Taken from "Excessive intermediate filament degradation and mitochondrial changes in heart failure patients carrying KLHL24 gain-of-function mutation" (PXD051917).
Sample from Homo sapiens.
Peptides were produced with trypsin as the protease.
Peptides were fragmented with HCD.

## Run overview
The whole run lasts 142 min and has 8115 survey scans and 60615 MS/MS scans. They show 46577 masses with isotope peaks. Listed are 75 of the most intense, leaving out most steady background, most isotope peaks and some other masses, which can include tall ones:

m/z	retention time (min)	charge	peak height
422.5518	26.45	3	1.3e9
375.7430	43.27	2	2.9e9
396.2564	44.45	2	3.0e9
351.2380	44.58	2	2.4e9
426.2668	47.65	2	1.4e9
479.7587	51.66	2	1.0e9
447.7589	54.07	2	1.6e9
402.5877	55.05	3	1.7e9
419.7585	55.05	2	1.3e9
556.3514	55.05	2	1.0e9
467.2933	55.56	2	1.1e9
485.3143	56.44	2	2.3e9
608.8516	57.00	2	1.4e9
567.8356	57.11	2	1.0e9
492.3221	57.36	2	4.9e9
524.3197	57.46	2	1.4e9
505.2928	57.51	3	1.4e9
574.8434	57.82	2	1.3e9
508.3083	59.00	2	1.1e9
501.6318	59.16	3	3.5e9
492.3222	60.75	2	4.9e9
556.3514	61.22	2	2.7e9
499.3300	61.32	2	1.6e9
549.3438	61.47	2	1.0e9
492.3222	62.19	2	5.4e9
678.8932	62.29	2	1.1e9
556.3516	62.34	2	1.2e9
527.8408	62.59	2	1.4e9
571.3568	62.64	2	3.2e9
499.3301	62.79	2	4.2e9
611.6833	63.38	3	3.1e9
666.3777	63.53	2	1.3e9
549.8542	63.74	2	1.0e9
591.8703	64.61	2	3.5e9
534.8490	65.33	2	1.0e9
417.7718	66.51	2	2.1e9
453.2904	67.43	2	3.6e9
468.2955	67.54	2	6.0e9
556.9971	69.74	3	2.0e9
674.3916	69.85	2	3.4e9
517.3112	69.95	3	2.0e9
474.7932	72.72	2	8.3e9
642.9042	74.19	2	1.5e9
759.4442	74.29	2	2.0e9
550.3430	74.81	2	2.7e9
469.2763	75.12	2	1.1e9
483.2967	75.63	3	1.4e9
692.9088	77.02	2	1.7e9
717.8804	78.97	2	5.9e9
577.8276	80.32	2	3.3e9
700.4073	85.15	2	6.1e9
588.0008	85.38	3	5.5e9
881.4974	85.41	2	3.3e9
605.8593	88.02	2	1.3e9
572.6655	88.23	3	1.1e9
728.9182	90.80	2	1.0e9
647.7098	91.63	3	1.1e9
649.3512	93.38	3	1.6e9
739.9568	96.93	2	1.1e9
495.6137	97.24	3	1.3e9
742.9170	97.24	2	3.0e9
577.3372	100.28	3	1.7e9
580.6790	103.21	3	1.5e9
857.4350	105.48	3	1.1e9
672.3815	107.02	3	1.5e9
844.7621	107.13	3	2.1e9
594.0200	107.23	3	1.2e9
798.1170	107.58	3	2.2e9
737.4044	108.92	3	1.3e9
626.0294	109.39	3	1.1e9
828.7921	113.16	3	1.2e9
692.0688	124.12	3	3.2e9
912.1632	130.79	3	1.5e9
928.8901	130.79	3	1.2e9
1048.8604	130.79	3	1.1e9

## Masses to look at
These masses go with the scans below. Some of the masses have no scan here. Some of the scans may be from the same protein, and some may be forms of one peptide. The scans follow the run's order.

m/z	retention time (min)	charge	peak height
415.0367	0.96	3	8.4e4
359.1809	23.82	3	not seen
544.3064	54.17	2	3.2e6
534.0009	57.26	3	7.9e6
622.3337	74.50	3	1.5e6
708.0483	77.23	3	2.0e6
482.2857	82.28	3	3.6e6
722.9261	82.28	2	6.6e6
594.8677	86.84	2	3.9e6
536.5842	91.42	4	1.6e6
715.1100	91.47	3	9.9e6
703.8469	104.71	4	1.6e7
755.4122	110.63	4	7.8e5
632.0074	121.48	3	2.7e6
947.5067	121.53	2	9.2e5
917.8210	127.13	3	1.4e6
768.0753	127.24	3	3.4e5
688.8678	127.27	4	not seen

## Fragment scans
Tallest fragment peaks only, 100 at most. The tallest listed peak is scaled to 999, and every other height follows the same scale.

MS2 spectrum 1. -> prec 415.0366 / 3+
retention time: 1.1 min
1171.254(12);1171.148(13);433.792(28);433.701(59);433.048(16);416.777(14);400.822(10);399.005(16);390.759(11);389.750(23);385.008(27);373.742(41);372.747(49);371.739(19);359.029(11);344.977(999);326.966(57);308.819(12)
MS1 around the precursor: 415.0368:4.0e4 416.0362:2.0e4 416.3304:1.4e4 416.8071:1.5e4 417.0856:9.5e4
Rank 1: not identified

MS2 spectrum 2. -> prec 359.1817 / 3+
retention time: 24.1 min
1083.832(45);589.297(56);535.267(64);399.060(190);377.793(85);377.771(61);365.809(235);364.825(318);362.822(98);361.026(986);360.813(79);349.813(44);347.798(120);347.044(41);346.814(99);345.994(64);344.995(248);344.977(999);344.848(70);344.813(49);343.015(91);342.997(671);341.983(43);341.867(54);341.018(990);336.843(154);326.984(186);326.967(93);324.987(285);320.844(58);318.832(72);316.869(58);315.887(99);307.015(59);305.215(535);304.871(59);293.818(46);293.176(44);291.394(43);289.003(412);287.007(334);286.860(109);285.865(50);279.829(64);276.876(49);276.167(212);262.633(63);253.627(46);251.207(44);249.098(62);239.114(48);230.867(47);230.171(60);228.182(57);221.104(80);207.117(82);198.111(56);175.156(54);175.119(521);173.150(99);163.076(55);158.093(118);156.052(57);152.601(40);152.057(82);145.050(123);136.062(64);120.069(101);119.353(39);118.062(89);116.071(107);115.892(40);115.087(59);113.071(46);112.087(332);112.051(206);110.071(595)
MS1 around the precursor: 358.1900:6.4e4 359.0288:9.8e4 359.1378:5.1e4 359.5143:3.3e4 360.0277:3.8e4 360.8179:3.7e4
Rank 1: no confident match

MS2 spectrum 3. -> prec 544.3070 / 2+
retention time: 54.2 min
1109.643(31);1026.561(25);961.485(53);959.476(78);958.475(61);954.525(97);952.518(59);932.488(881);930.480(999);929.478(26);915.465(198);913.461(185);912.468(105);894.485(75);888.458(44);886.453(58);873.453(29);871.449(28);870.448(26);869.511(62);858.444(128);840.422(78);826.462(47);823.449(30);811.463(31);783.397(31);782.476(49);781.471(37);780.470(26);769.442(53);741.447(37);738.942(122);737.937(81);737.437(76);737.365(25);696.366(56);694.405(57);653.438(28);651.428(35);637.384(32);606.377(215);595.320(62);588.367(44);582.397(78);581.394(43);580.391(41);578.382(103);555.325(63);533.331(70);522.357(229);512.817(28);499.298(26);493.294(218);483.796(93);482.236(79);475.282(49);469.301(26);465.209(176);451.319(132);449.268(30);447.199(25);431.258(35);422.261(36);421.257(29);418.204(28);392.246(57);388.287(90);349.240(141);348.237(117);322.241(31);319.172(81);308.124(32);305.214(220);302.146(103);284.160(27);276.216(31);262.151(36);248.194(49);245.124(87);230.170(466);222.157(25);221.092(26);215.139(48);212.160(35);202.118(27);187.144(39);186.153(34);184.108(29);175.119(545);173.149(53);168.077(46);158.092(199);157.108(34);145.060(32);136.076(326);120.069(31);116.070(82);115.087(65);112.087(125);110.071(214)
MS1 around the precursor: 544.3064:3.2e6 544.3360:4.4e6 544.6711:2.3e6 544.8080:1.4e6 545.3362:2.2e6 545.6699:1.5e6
Rank 1: (+304.21)-STIYGSR
Confidence: firm, 99%
Could also be: n/a
Explained peaks: 112.087: Imm-R-NH3 | 136.076: Imm-Y | 157.108: y1-H2O | 158.092: y1-NH3 | 175.119: y1 | 245.124: y2-NH3 | 262.151: y2 | 302.146: y3-NH3 | 305.214: whole tag | 308.124: internal-YGS | 319.172: y3 | 392.246: b1 | 465.209: y4-NH3 | 475.282: b2-H2O | 482.236: y4 | 493.294: b2 | 578.382: a3 | 588.367: b3-H2O | 595.320: y5 | 606.377: b3 | 696.366: y6 | 741.447: a4 | 769.442: b4 | 826.462: b5
Probable second peptide in the scan: (+304.21)-K(+304.21)AEGDAK(+304.21), 3+, precursor 544.34. Ions: 451.319: y1 | 522.357: y2 | 637.384: y3 | 694.405: y4 | 823.449: y5 | 894.485: y6 | 1109.643: b5

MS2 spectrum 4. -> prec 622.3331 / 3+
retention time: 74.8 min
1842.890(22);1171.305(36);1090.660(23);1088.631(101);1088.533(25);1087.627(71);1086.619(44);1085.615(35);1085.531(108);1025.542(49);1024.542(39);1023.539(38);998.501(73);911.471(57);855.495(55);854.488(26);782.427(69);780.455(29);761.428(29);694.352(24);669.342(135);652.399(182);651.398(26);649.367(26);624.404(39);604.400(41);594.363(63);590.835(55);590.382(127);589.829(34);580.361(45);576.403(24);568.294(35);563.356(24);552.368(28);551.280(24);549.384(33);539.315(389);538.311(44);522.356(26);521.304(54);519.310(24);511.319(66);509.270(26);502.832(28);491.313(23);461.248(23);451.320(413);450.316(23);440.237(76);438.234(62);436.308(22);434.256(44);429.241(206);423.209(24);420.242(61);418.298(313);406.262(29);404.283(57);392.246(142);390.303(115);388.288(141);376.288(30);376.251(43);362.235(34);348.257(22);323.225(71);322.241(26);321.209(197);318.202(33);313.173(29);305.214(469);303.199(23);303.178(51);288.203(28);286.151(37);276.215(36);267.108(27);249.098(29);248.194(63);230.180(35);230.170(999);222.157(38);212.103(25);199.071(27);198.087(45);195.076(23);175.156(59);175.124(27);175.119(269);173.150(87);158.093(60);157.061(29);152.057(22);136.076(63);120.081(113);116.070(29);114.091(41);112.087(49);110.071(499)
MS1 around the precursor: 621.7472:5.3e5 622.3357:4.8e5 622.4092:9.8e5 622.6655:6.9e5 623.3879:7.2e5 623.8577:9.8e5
Rank 1: (+304.21)-SFIQSSELTQHQR
Confidence: firm, 99%
Could also be: n/a
Explained peaks: 110.071: Imm-H | 112.087: Imm-R-NH3 | 120.081: Imm-F | 158.093: y1-NH3 | 175.119: y1 | 286.151: y2-NH3 | 303.178: y2 | 305.214: whole tag | 392.246: b1 | 423.209: y3-NH3 | 440.237: y3 | 511.319: a2 | 521.304: b2-H2O | 539.315: b2 | 568.294: y4 | 624.404: a3 | 652.399: b3 | 669.342: y5 | 780.455: b4 | 782.427: y6 | 911.471: y7 | 998.501: y8 | 1085.531: y9

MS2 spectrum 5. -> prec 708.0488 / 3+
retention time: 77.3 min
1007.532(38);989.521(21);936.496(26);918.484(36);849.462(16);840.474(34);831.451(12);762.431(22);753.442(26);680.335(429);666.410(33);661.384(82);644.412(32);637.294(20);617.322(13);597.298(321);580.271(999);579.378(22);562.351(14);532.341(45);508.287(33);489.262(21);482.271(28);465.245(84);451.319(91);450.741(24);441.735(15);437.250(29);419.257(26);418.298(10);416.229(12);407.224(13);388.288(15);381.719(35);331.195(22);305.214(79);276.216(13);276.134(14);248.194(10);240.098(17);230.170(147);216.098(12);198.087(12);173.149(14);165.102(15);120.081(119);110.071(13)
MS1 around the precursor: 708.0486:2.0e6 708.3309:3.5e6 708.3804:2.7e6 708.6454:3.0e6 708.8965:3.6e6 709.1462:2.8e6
Rank 1: (+304.21)-NLETSSAFQSSSQK(+304.21)
Confidence: firm, 99%
Could also be: n/a
Explained peaks: 120.081: Imm-F | 305.214: whole tag | 419.257: b1 | 451.319: y1 | 532.341: b2 | 562.351: y2-NH3 | 579.378: y2 | 661.384: b3 | 666.410: y3 | 753.442: y4 | 762.431: b4 | 831.451: b5-H2O | 840.474: y5 | 849.462: b5 | 918.484: b6-H2O | 936.496: b6 | 989.521: b7-H2O | 1007.532: b7

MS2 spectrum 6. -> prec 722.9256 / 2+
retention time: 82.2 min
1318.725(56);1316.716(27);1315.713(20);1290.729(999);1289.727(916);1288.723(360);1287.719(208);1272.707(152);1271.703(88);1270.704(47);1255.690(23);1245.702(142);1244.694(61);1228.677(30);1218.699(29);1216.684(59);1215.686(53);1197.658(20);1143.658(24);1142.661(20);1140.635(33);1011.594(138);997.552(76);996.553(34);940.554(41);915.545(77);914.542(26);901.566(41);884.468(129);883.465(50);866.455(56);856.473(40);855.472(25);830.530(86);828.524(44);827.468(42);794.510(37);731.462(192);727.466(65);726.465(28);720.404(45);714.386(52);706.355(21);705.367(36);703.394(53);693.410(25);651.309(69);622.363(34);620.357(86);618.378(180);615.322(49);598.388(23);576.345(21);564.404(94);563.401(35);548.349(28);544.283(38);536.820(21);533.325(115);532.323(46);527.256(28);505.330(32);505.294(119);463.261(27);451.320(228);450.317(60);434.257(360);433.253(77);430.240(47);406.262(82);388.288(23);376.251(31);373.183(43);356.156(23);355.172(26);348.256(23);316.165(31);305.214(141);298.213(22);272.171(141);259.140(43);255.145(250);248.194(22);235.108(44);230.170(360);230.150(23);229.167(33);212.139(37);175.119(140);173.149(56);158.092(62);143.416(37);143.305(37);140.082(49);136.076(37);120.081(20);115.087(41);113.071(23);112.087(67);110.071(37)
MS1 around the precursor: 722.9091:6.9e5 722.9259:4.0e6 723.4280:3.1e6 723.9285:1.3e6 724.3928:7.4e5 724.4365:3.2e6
Rank 1: (+304.21)-EALLVANGTPR
Confidence: firm, 99%
Could also be: n/a
Explained peaks: 112.087: Imm-R-NH3 | 158.092: y1-NH3 | 175.119: y1 | 255.145: y2-NH3 | 272.171: y2 | 298.213: internal-ALL | 305.214: whole tag | 406.262: a1 | 430.240: y4 | 434.257: b1 | 505.294: b2 | 527.256: y5-NH3 | 544.283: y5 | 615.322: y6 | 618.378: b3 | 714.386: y7 | 731.462: b4 | 827.468: y8 | 830.530: b5 | 901.566: b6 | 940.554: y9 | 1011.594: y10

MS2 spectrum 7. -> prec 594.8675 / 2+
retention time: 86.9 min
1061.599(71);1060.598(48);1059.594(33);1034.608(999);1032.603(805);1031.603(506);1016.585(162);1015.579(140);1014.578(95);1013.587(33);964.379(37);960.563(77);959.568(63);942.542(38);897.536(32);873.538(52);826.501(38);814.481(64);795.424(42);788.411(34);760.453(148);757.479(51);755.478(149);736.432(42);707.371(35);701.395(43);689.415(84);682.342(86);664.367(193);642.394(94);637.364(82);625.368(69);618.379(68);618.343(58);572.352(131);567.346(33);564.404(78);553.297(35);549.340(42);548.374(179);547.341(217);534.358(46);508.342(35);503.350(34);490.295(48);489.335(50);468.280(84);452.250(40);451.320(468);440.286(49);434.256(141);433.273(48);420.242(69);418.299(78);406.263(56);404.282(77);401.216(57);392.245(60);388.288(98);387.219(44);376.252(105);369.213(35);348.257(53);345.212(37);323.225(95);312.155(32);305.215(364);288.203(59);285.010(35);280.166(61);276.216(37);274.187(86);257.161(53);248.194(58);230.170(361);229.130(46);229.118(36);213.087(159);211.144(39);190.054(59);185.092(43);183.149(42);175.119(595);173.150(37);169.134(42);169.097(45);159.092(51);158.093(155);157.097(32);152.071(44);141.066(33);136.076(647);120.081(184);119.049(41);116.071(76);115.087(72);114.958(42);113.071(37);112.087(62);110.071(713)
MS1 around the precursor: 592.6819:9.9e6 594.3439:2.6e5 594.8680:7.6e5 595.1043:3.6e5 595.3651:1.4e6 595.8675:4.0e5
Rank 1: (+304.21)-ELPLSAVR
Confidence: good, 90%
Could also be: n/a
Explained peaks: 112.087: Imm-R-NH3 | 158.093: y1-NH3 | 175.119: y1 | 257.161: y2-NH3 | 274.187: y2 | 305.215: whole tag | 406.263: a1 | 434.256: b1 | 547.341: b2 | 625.368: y6-NH3 | 642.394: y6 | 755.478: y7 | 757.479: b4 | 826.501: b5-H2O | 897.536: b6-H2O

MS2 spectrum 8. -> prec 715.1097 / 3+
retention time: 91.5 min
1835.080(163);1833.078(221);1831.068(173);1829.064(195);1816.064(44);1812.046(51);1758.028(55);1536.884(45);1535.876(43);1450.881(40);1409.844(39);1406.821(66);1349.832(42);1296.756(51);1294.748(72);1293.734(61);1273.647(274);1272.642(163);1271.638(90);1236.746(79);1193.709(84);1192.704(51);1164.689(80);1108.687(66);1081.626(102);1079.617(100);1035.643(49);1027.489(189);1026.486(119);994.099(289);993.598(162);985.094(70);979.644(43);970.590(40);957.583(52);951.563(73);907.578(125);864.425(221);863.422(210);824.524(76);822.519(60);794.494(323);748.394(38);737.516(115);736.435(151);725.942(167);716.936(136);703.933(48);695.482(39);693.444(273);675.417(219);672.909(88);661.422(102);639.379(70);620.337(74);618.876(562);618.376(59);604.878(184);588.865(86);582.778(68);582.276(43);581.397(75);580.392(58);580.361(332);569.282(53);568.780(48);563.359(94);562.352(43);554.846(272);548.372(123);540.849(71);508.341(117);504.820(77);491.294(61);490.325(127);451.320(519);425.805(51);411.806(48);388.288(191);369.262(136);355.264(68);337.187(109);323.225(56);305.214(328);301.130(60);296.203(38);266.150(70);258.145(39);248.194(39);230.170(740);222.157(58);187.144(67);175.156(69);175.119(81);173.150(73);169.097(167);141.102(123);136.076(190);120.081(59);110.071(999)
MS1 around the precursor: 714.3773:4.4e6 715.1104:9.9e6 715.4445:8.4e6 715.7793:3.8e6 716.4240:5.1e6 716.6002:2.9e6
Rank 1: (+304.21)-K(+304.21)IEEQLTLEK(+304.21)
Confidence: firm, 99%
Could also be: n/a
Explained peaks: 305.214: whole tag | 369.262: b1++ | 425.805: b2++ | 451.320: y1 | 490.325: b3++ | 554.846: b4++ | 562.352: y2-H2O | 580.361: y2 | 618.876: b5++ | 675.417: b6++ | 693.444: y3 | 716.936: b7-H2O++ | 725.942: b7++ | 737.516: b1 | 794.494: y4 | 907.578: y5 | 979.644: b3 | 1035.643: y6 | 1108.687: b4 | 1164.689: y7 | 1236.746: b5 | 1293.734: y8 | 1294.748: y8 isotope | 1349.832: b6 | 1450.881: b7
Probable second peptide in the scan: (+304.21)-WEQDYHLQPMGK(+304.21), 3+, precursor 714.04. Ions: 508.341: y2 | 620.337: b2 | 639.379: y3 | 736.435: y4 | 748.394: b3 | 863.422: b4 | 1026.486: b5

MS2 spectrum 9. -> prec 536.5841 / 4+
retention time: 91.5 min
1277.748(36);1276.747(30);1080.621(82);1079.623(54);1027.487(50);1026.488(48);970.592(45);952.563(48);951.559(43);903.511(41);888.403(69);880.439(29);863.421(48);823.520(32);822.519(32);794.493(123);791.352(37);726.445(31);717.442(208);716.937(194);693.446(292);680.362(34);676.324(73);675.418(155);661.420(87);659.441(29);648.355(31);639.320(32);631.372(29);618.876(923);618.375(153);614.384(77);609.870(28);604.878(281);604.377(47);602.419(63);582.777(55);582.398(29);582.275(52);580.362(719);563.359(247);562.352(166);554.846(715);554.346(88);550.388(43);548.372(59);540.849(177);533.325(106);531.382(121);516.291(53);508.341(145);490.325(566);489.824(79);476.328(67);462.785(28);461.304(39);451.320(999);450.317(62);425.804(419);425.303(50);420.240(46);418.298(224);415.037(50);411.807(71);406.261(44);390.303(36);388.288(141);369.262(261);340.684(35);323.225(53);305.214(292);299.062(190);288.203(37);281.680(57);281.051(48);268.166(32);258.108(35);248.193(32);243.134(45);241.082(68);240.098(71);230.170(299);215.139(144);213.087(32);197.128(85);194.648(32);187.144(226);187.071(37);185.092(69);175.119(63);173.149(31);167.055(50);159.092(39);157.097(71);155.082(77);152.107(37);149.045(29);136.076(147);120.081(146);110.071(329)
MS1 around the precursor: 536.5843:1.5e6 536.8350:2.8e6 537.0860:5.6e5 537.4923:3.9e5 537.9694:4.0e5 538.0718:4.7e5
The same neutral mass as scan 8, in a different charge state and at about the same time. Recurring here: scan 8's b3++, b4++, b5++, b6++, y1, y2, y3 and y4.
Rank 1: (+304.21)-K(+304.21)IEEQLTLEK(+304.21)
Confidence: firm, 99%
Could also be: n/a
Explained peaks: 187.144: internal-LT-CO | 197.128: internal-LT-H2O | 215.139: internal-LT | 240.098: internal-EQ-H2O | 243.134: internal-IE | 258.108: internal-EQ | 281.680: y2-H2O++ | 305.214: whole tag | 369.262: b1++ | 425.804: b2++ | 451.320: y1 | 490.325: b3++ | 554.846: b4++ | 562.352: y2-H2O | 580.362: y2 | 609.870: b5-H2O++ | 618.876: b5++ | 675.418: b6++ | 693.446: y3 | 716.937: b7-H2O++ | 717.442: b7-H2O++ isotope | 794.493: y4

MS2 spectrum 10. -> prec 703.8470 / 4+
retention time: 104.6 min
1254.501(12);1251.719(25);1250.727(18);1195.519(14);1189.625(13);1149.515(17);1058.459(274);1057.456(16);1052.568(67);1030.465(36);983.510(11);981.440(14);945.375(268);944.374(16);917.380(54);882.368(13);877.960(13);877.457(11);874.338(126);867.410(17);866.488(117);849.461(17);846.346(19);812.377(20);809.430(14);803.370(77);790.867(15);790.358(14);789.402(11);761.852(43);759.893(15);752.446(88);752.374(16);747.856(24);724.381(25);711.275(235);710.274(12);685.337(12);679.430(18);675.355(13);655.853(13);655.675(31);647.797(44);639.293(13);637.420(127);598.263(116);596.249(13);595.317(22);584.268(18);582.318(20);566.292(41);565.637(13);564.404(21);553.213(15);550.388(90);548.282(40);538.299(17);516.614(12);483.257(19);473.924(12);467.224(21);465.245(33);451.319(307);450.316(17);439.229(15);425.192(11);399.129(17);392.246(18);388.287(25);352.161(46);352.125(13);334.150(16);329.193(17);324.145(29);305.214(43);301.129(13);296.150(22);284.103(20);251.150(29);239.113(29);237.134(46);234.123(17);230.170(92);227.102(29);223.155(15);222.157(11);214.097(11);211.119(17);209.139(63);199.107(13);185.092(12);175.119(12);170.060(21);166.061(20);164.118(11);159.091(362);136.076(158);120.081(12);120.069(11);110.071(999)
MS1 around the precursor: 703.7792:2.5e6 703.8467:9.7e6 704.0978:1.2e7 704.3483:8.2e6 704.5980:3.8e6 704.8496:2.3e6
Rank 1: unknown

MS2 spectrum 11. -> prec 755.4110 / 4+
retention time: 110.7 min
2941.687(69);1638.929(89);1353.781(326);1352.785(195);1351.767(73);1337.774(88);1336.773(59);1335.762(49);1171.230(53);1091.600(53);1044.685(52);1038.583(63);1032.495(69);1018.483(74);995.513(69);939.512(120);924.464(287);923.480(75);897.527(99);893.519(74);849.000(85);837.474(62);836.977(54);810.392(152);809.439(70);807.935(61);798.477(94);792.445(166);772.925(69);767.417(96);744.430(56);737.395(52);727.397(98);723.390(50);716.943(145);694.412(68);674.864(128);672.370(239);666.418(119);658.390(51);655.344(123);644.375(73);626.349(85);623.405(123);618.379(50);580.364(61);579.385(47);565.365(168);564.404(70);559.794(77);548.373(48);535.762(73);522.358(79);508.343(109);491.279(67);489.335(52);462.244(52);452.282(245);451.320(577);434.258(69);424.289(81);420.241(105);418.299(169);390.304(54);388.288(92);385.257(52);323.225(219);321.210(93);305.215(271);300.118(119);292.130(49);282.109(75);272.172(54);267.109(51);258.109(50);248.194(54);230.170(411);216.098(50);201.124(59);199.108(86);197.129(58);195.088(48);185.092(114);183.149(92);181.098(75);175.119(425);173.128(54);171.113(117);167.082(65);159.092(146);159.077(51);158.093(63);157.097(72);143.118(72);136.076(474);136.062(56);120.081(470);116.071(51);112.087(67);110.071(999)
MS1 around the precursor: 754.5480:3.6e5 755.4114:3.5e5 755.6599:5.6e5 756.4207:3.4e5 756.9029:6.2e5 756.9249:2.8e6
Rank 1: unassigned

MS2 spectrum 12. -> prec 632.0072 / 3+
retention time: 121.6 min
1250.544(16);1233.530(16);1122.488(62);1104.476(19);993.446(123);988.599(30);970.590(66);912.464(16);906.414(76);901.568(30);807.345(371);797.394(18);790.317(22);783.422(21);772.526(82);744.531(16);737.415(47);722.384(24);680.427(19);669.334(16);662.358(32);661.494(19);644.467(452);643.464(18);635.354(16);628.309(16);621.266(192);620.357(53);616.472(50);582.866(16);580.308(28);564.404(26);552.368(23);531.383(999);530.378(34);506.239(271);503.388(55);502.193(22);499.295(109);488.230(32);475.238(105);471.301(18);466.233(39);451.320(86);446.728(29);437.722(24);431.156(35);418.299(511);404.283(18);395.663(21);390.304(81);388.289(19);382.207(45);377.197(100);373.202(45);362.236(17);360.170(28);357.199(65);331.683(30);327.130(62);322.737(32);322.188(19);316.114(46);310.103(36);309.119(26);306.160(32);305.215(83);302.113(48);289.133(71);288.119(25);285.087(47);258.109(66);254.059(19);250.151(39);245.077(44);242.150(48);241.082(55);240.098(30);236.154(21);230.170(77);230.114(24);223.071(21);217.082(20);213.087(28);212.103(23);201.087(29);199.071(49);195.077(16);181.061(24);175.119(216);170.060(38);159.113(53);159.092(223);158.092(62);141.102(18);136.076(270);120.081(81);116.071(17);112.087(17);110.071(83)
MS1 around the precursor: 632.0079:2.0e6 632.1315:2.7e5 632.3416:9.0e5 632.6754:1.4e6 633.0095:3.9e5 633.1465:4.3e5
Rank 1: (+304.21)-LLIQESVWDEAMR
Confidence: firm, 99%
Could also be: n/a
Explained peaks: 112.087: Imm-R-NH3 | 158.092: y1-NH3 | 159.092: Imm-W | 175.119: y1 | 199.071: internal-ES-H2O | 201.087: internal-EA | 217.082: internal-ES | 230.114: internal-QE-CO | 240.098: internal-QE-H2O | 242.150: internal-IQ | 245.077: internal-DE | 258.109: internal-QE | 289.133: y2-NH3 | 302.113: internal-WD | 305.215: whole tag | 306.160: y2 | 316.114: internal-DEA | 360.170: y3-NH3 | 377.197: y3 | 390.304: a1 | 395.663: y6-NH3++ | 418.299: b1 | 431.156: internal-WDE | 488.230: y4-H2O | 502.193: internal-WDEA | 503.388: a2 | 506.239: y4 | 531.383: b2 | 616.472: a3 | 621.266: y5 | 644.467: b3 | 744.531: a4 | 772.526: b4 | 790.317: y6-NH3 | 807.345: y6 | 901.568: b5 | 906.414: y7 | 970.590: b6-H2O | 988.599: b6 | 993.446: y8 | 1104.476: y9-H2O | 1122.488: y9 | 1233.530: y10-NH3 | 1250.544: y10

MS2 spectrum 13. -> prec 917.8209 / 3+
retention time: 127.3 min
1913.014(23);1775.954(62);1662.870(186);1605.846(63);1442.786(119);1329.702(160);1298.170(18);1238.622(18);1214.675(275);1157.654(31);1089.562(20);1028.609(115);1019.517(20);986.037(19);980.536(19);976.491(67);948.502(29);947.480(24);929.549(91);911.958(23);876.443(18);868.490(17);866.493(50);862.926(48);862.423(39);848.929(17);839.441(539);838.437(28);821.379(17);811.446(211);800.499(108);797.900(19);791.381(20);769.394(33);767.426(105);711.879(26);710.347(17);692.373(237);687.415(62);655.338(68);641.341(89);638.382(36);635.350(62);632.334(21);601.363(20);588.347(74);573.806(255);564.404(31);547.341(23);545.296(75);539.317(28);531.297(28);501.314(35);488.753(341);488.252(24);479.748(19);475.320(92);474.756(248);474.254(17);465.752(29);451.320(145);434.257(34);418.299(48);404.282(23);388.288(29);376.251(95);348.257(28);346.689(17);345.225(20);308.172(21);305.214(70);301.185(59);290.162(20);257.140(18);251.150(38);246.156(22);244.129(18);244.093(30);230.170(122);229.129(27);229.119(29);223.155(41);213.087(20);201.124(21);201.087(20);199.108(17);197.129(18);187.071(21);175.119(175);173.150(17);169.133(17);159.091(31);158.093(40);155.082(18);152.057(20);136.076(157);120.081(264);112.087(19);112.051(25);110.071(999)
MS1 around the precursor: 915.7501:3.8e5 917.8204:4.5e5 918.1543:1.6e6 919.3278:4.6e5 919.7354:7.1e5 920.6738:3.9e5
Rank 1: (+304.21)-AVC(+57.02)GFHLGYLDGEVELVSGVVAR
Confidence: firm, 99%
Could also be: n/a
Explained peaks: 110.071: Imm-H | 112.087: Imm-R-NH3 | 120.081: Imm-F | 136.076: Imm-Y | 158.093: y1-NH3 | 175.119: y1 | 187.071: internal-GE | 201.124: internal-LD-CO | 223.155: internal-HL-CO | 229.119: internal-LD | 229.129: y2-NH3 | 244.129: internal-VSG | 246.156: y2 | 251.150: internal-HL | 305.214: whole tag | 308.172: internal-HLG | 345.225: y3 | 348.257: a1 | 376.251: b1 | 475.320: b2 | 479.748: b6-H2O++ | 488.753: b6++ | 501.314: y5 | 545.296: b7++ | 573.806: b8++ | 588.347: y6 | 635.350: b3 | 655.338: b9++ | 687.415: y7 | 692.373: b4 | 711.879: b10++ | 769.394: b11++ | 797.900: b12++ | 800.499: y8 | 811.446: a5 | 839.441: b5 | 862.423: b13++ | 862.926: b13++ isotope | 911.958: b14++ | 929.549: y9 | 948.502: y18-NH3++ | 976.491: b6 | 1028.609: y10 | 1157.654: y11 | 1214.675: y12 | 1329.702: y13 | 1442.786: y14 | 1605.846: y15 | 1662.870: y16 | 1775.954: y17 | 1913.014: y18

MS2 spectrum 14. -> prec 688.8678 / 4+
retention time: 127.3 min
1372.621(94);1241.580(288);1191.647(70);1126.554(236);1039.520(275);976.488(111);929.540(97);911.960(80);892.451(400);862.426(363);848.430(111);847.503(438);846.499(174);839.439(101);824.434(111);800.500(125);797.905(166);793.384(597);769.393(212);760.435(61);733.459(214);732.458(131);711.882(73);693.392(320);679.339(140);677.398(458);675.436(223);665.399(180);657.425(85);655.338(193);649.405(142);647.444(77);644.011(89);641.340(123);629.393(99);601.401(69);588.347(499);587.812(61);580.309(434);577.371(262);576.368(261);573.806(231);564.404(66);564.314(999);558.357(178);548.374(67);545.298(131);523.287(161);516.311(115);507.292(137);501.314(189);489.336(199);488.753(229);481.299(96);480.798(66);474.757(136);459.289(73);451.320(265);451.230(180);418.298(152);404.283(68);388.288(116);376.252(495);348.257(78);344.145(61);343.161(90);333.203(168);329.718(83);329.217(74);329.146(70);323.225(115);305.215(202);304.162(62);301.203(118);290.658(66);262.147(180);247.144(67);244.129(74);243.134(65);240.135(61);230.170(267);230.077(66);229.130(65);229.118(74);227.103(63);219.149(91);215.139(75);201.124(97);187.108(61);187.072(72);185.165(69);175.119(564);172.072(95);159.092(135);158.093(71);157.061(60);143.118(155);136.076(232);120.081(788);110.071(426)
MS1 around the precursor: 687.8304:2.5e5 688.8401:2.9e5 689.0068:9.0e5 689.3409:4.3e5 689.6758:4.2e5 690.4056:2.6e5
Rank 1: (+304.21)-AVC(+57.02)GFHLGYLDGEVELVSGVVAR with an M+1 precursor
Confidence: firm, 99%
Could also be: n/a
Explained peaks: 110.071: Imm-H | 120.081: Imm-F | 136.076: Imm-Y | 158.093: y1-NH3 | 175.119: y1 | 229.130: y2-NH3 | 244.129: internal-VSG | 305.215: whole tag | 348.257: a1 | 376.252: b1 | 488.753: b6++ | 501.314: y5 | 545.298: b7++ | 573.806: b8++ | 588.347: y6 | 655.338: b9++ | 711.882: b10++ | 769.393: b11++ | 797.905: b12++ | 800.500: y8 | 839.439: b5 | 862.426: b13++ | 911.960: b14++ | 929.540: y9

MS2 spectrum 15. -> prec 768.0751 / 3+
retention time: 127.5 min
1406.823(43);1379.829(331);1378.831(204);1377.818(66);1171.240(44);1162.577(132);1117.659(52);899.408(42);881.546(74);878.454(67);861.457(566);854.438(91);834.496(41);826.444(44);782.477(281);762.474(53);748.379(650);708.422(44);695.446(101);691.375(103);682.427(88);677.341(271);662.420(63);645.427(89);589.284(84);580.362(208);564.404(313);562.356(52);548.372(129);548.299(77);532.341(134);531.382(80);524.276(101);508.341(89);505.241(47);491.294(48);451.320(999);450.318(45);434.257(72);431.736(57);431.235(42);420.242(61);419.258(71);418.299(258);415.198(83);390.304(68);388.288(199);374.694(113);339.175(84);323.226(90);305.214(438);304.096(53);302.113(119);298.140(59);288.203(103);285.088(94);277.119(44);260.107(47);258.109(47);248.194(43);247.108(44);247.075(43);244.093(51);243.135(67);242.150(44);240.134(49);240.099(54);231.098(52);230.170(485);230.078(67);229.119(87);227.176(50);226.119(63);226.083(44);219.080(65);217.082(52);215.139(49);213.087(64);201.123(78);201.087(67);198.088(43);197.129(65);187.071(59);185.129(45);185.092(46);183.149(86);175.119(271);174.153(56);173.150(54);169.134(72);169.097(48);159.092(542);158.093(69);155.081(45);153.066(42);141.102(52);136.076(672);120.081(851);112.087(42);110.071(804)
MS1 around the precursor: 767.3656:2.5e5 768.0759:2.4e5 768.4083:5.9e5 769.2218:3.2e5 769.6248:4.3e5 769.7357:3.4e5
Rank 1: (+304.21)-DQEALWDMGAVSMLK(+304.21)
Confidence: firm, 99%
Could also be: n/a
Explained peaks: 159.092: Imm-W | 260.107: internal-MGA | 304.096: internal-DMG | 305.214: whole tag | 415.198: internal-LWD | 420.242: b1 | 431.235: internal-VSML | 451.320: y1 | 548.299: b2 | 564.404: y2 | 677.341: b3 | 695.446: y3 | 748.379: b4 | 782.477: y4 | 861.457: b5 | 881.546: y5 | 1162.577: b7

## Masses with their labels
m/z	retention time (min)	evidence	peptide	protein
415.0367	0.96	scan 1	unknown	-
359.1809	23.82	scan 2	unknown	-
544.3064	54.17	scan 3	(+304.21)-STIYGSR	ROR1
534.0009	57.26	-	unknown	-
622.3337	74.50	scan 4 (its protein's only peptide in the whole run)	(+304.21)-SFIQSSELTQHQR	ZNF629 (rests on one peptide)
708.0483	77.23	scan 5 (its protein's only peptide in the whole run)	(+304.21)-NLETSSAFQSSSQK(+304.21)	ZNF281 (rests on one peptide)
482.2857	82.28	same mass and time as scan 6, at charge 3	(+304.21)-EALLVANGTPR	ALDH16A1
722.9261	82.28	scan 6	(+304.21)-EALLVANGTPR	ALDH16A1
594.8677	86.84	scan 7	(+304.21)-ELPLSAVR	ROR1
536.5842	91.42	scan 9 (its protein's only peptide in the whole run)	(+304.21)-K(+304.21)IEEQLTLEK(+304.21)	SERPINB1 (rests on one peptide)
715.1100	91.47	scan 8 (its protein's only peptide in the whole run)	(+304.21)-K(+304.21)IEEQLTLEK(+304.21)	SERPINB1 (rests on one peptide)
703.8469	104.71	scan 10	unknown	-
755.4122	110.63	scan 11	unknown	-
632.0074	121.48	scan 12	(+304.21)-LLIQESVWDEAMR	ALDH16A1
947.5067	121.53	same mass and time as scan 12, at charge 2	(+304.21)-LLIQESVWDEAMR	ALDH16A1
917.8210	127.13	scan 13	(+304.21)-AVC(+57.02)GFHLGYLDGEVELVSGVVAR	VAT1
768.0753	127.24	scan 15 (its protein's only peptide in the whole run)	(+304.21)-DQEALWDMGAVSMLK(+304.21)	APC (rests on one peptide)
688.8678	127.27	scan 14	(+304.21)-AVC(+57.02)GFHLGYLDGEVELVSGVVAR with an M+1 precursor	VAT1

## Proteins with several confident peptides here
- Scans 3 and 7: 2 peptides of Inactive tyrosine-protein kinase transmembrane receptor ROR1 (ROR1, Q01973). These scans cover residues 109-115 and 467-474 of its 937 residues.
- Scans 6 and 12: 2 peptides of Aldehyde dehydrogenase family 16 member A1 (ALDH16A1, Q8IZ83). These scans cover residues 309-321 and 414-424 of its 802 residues.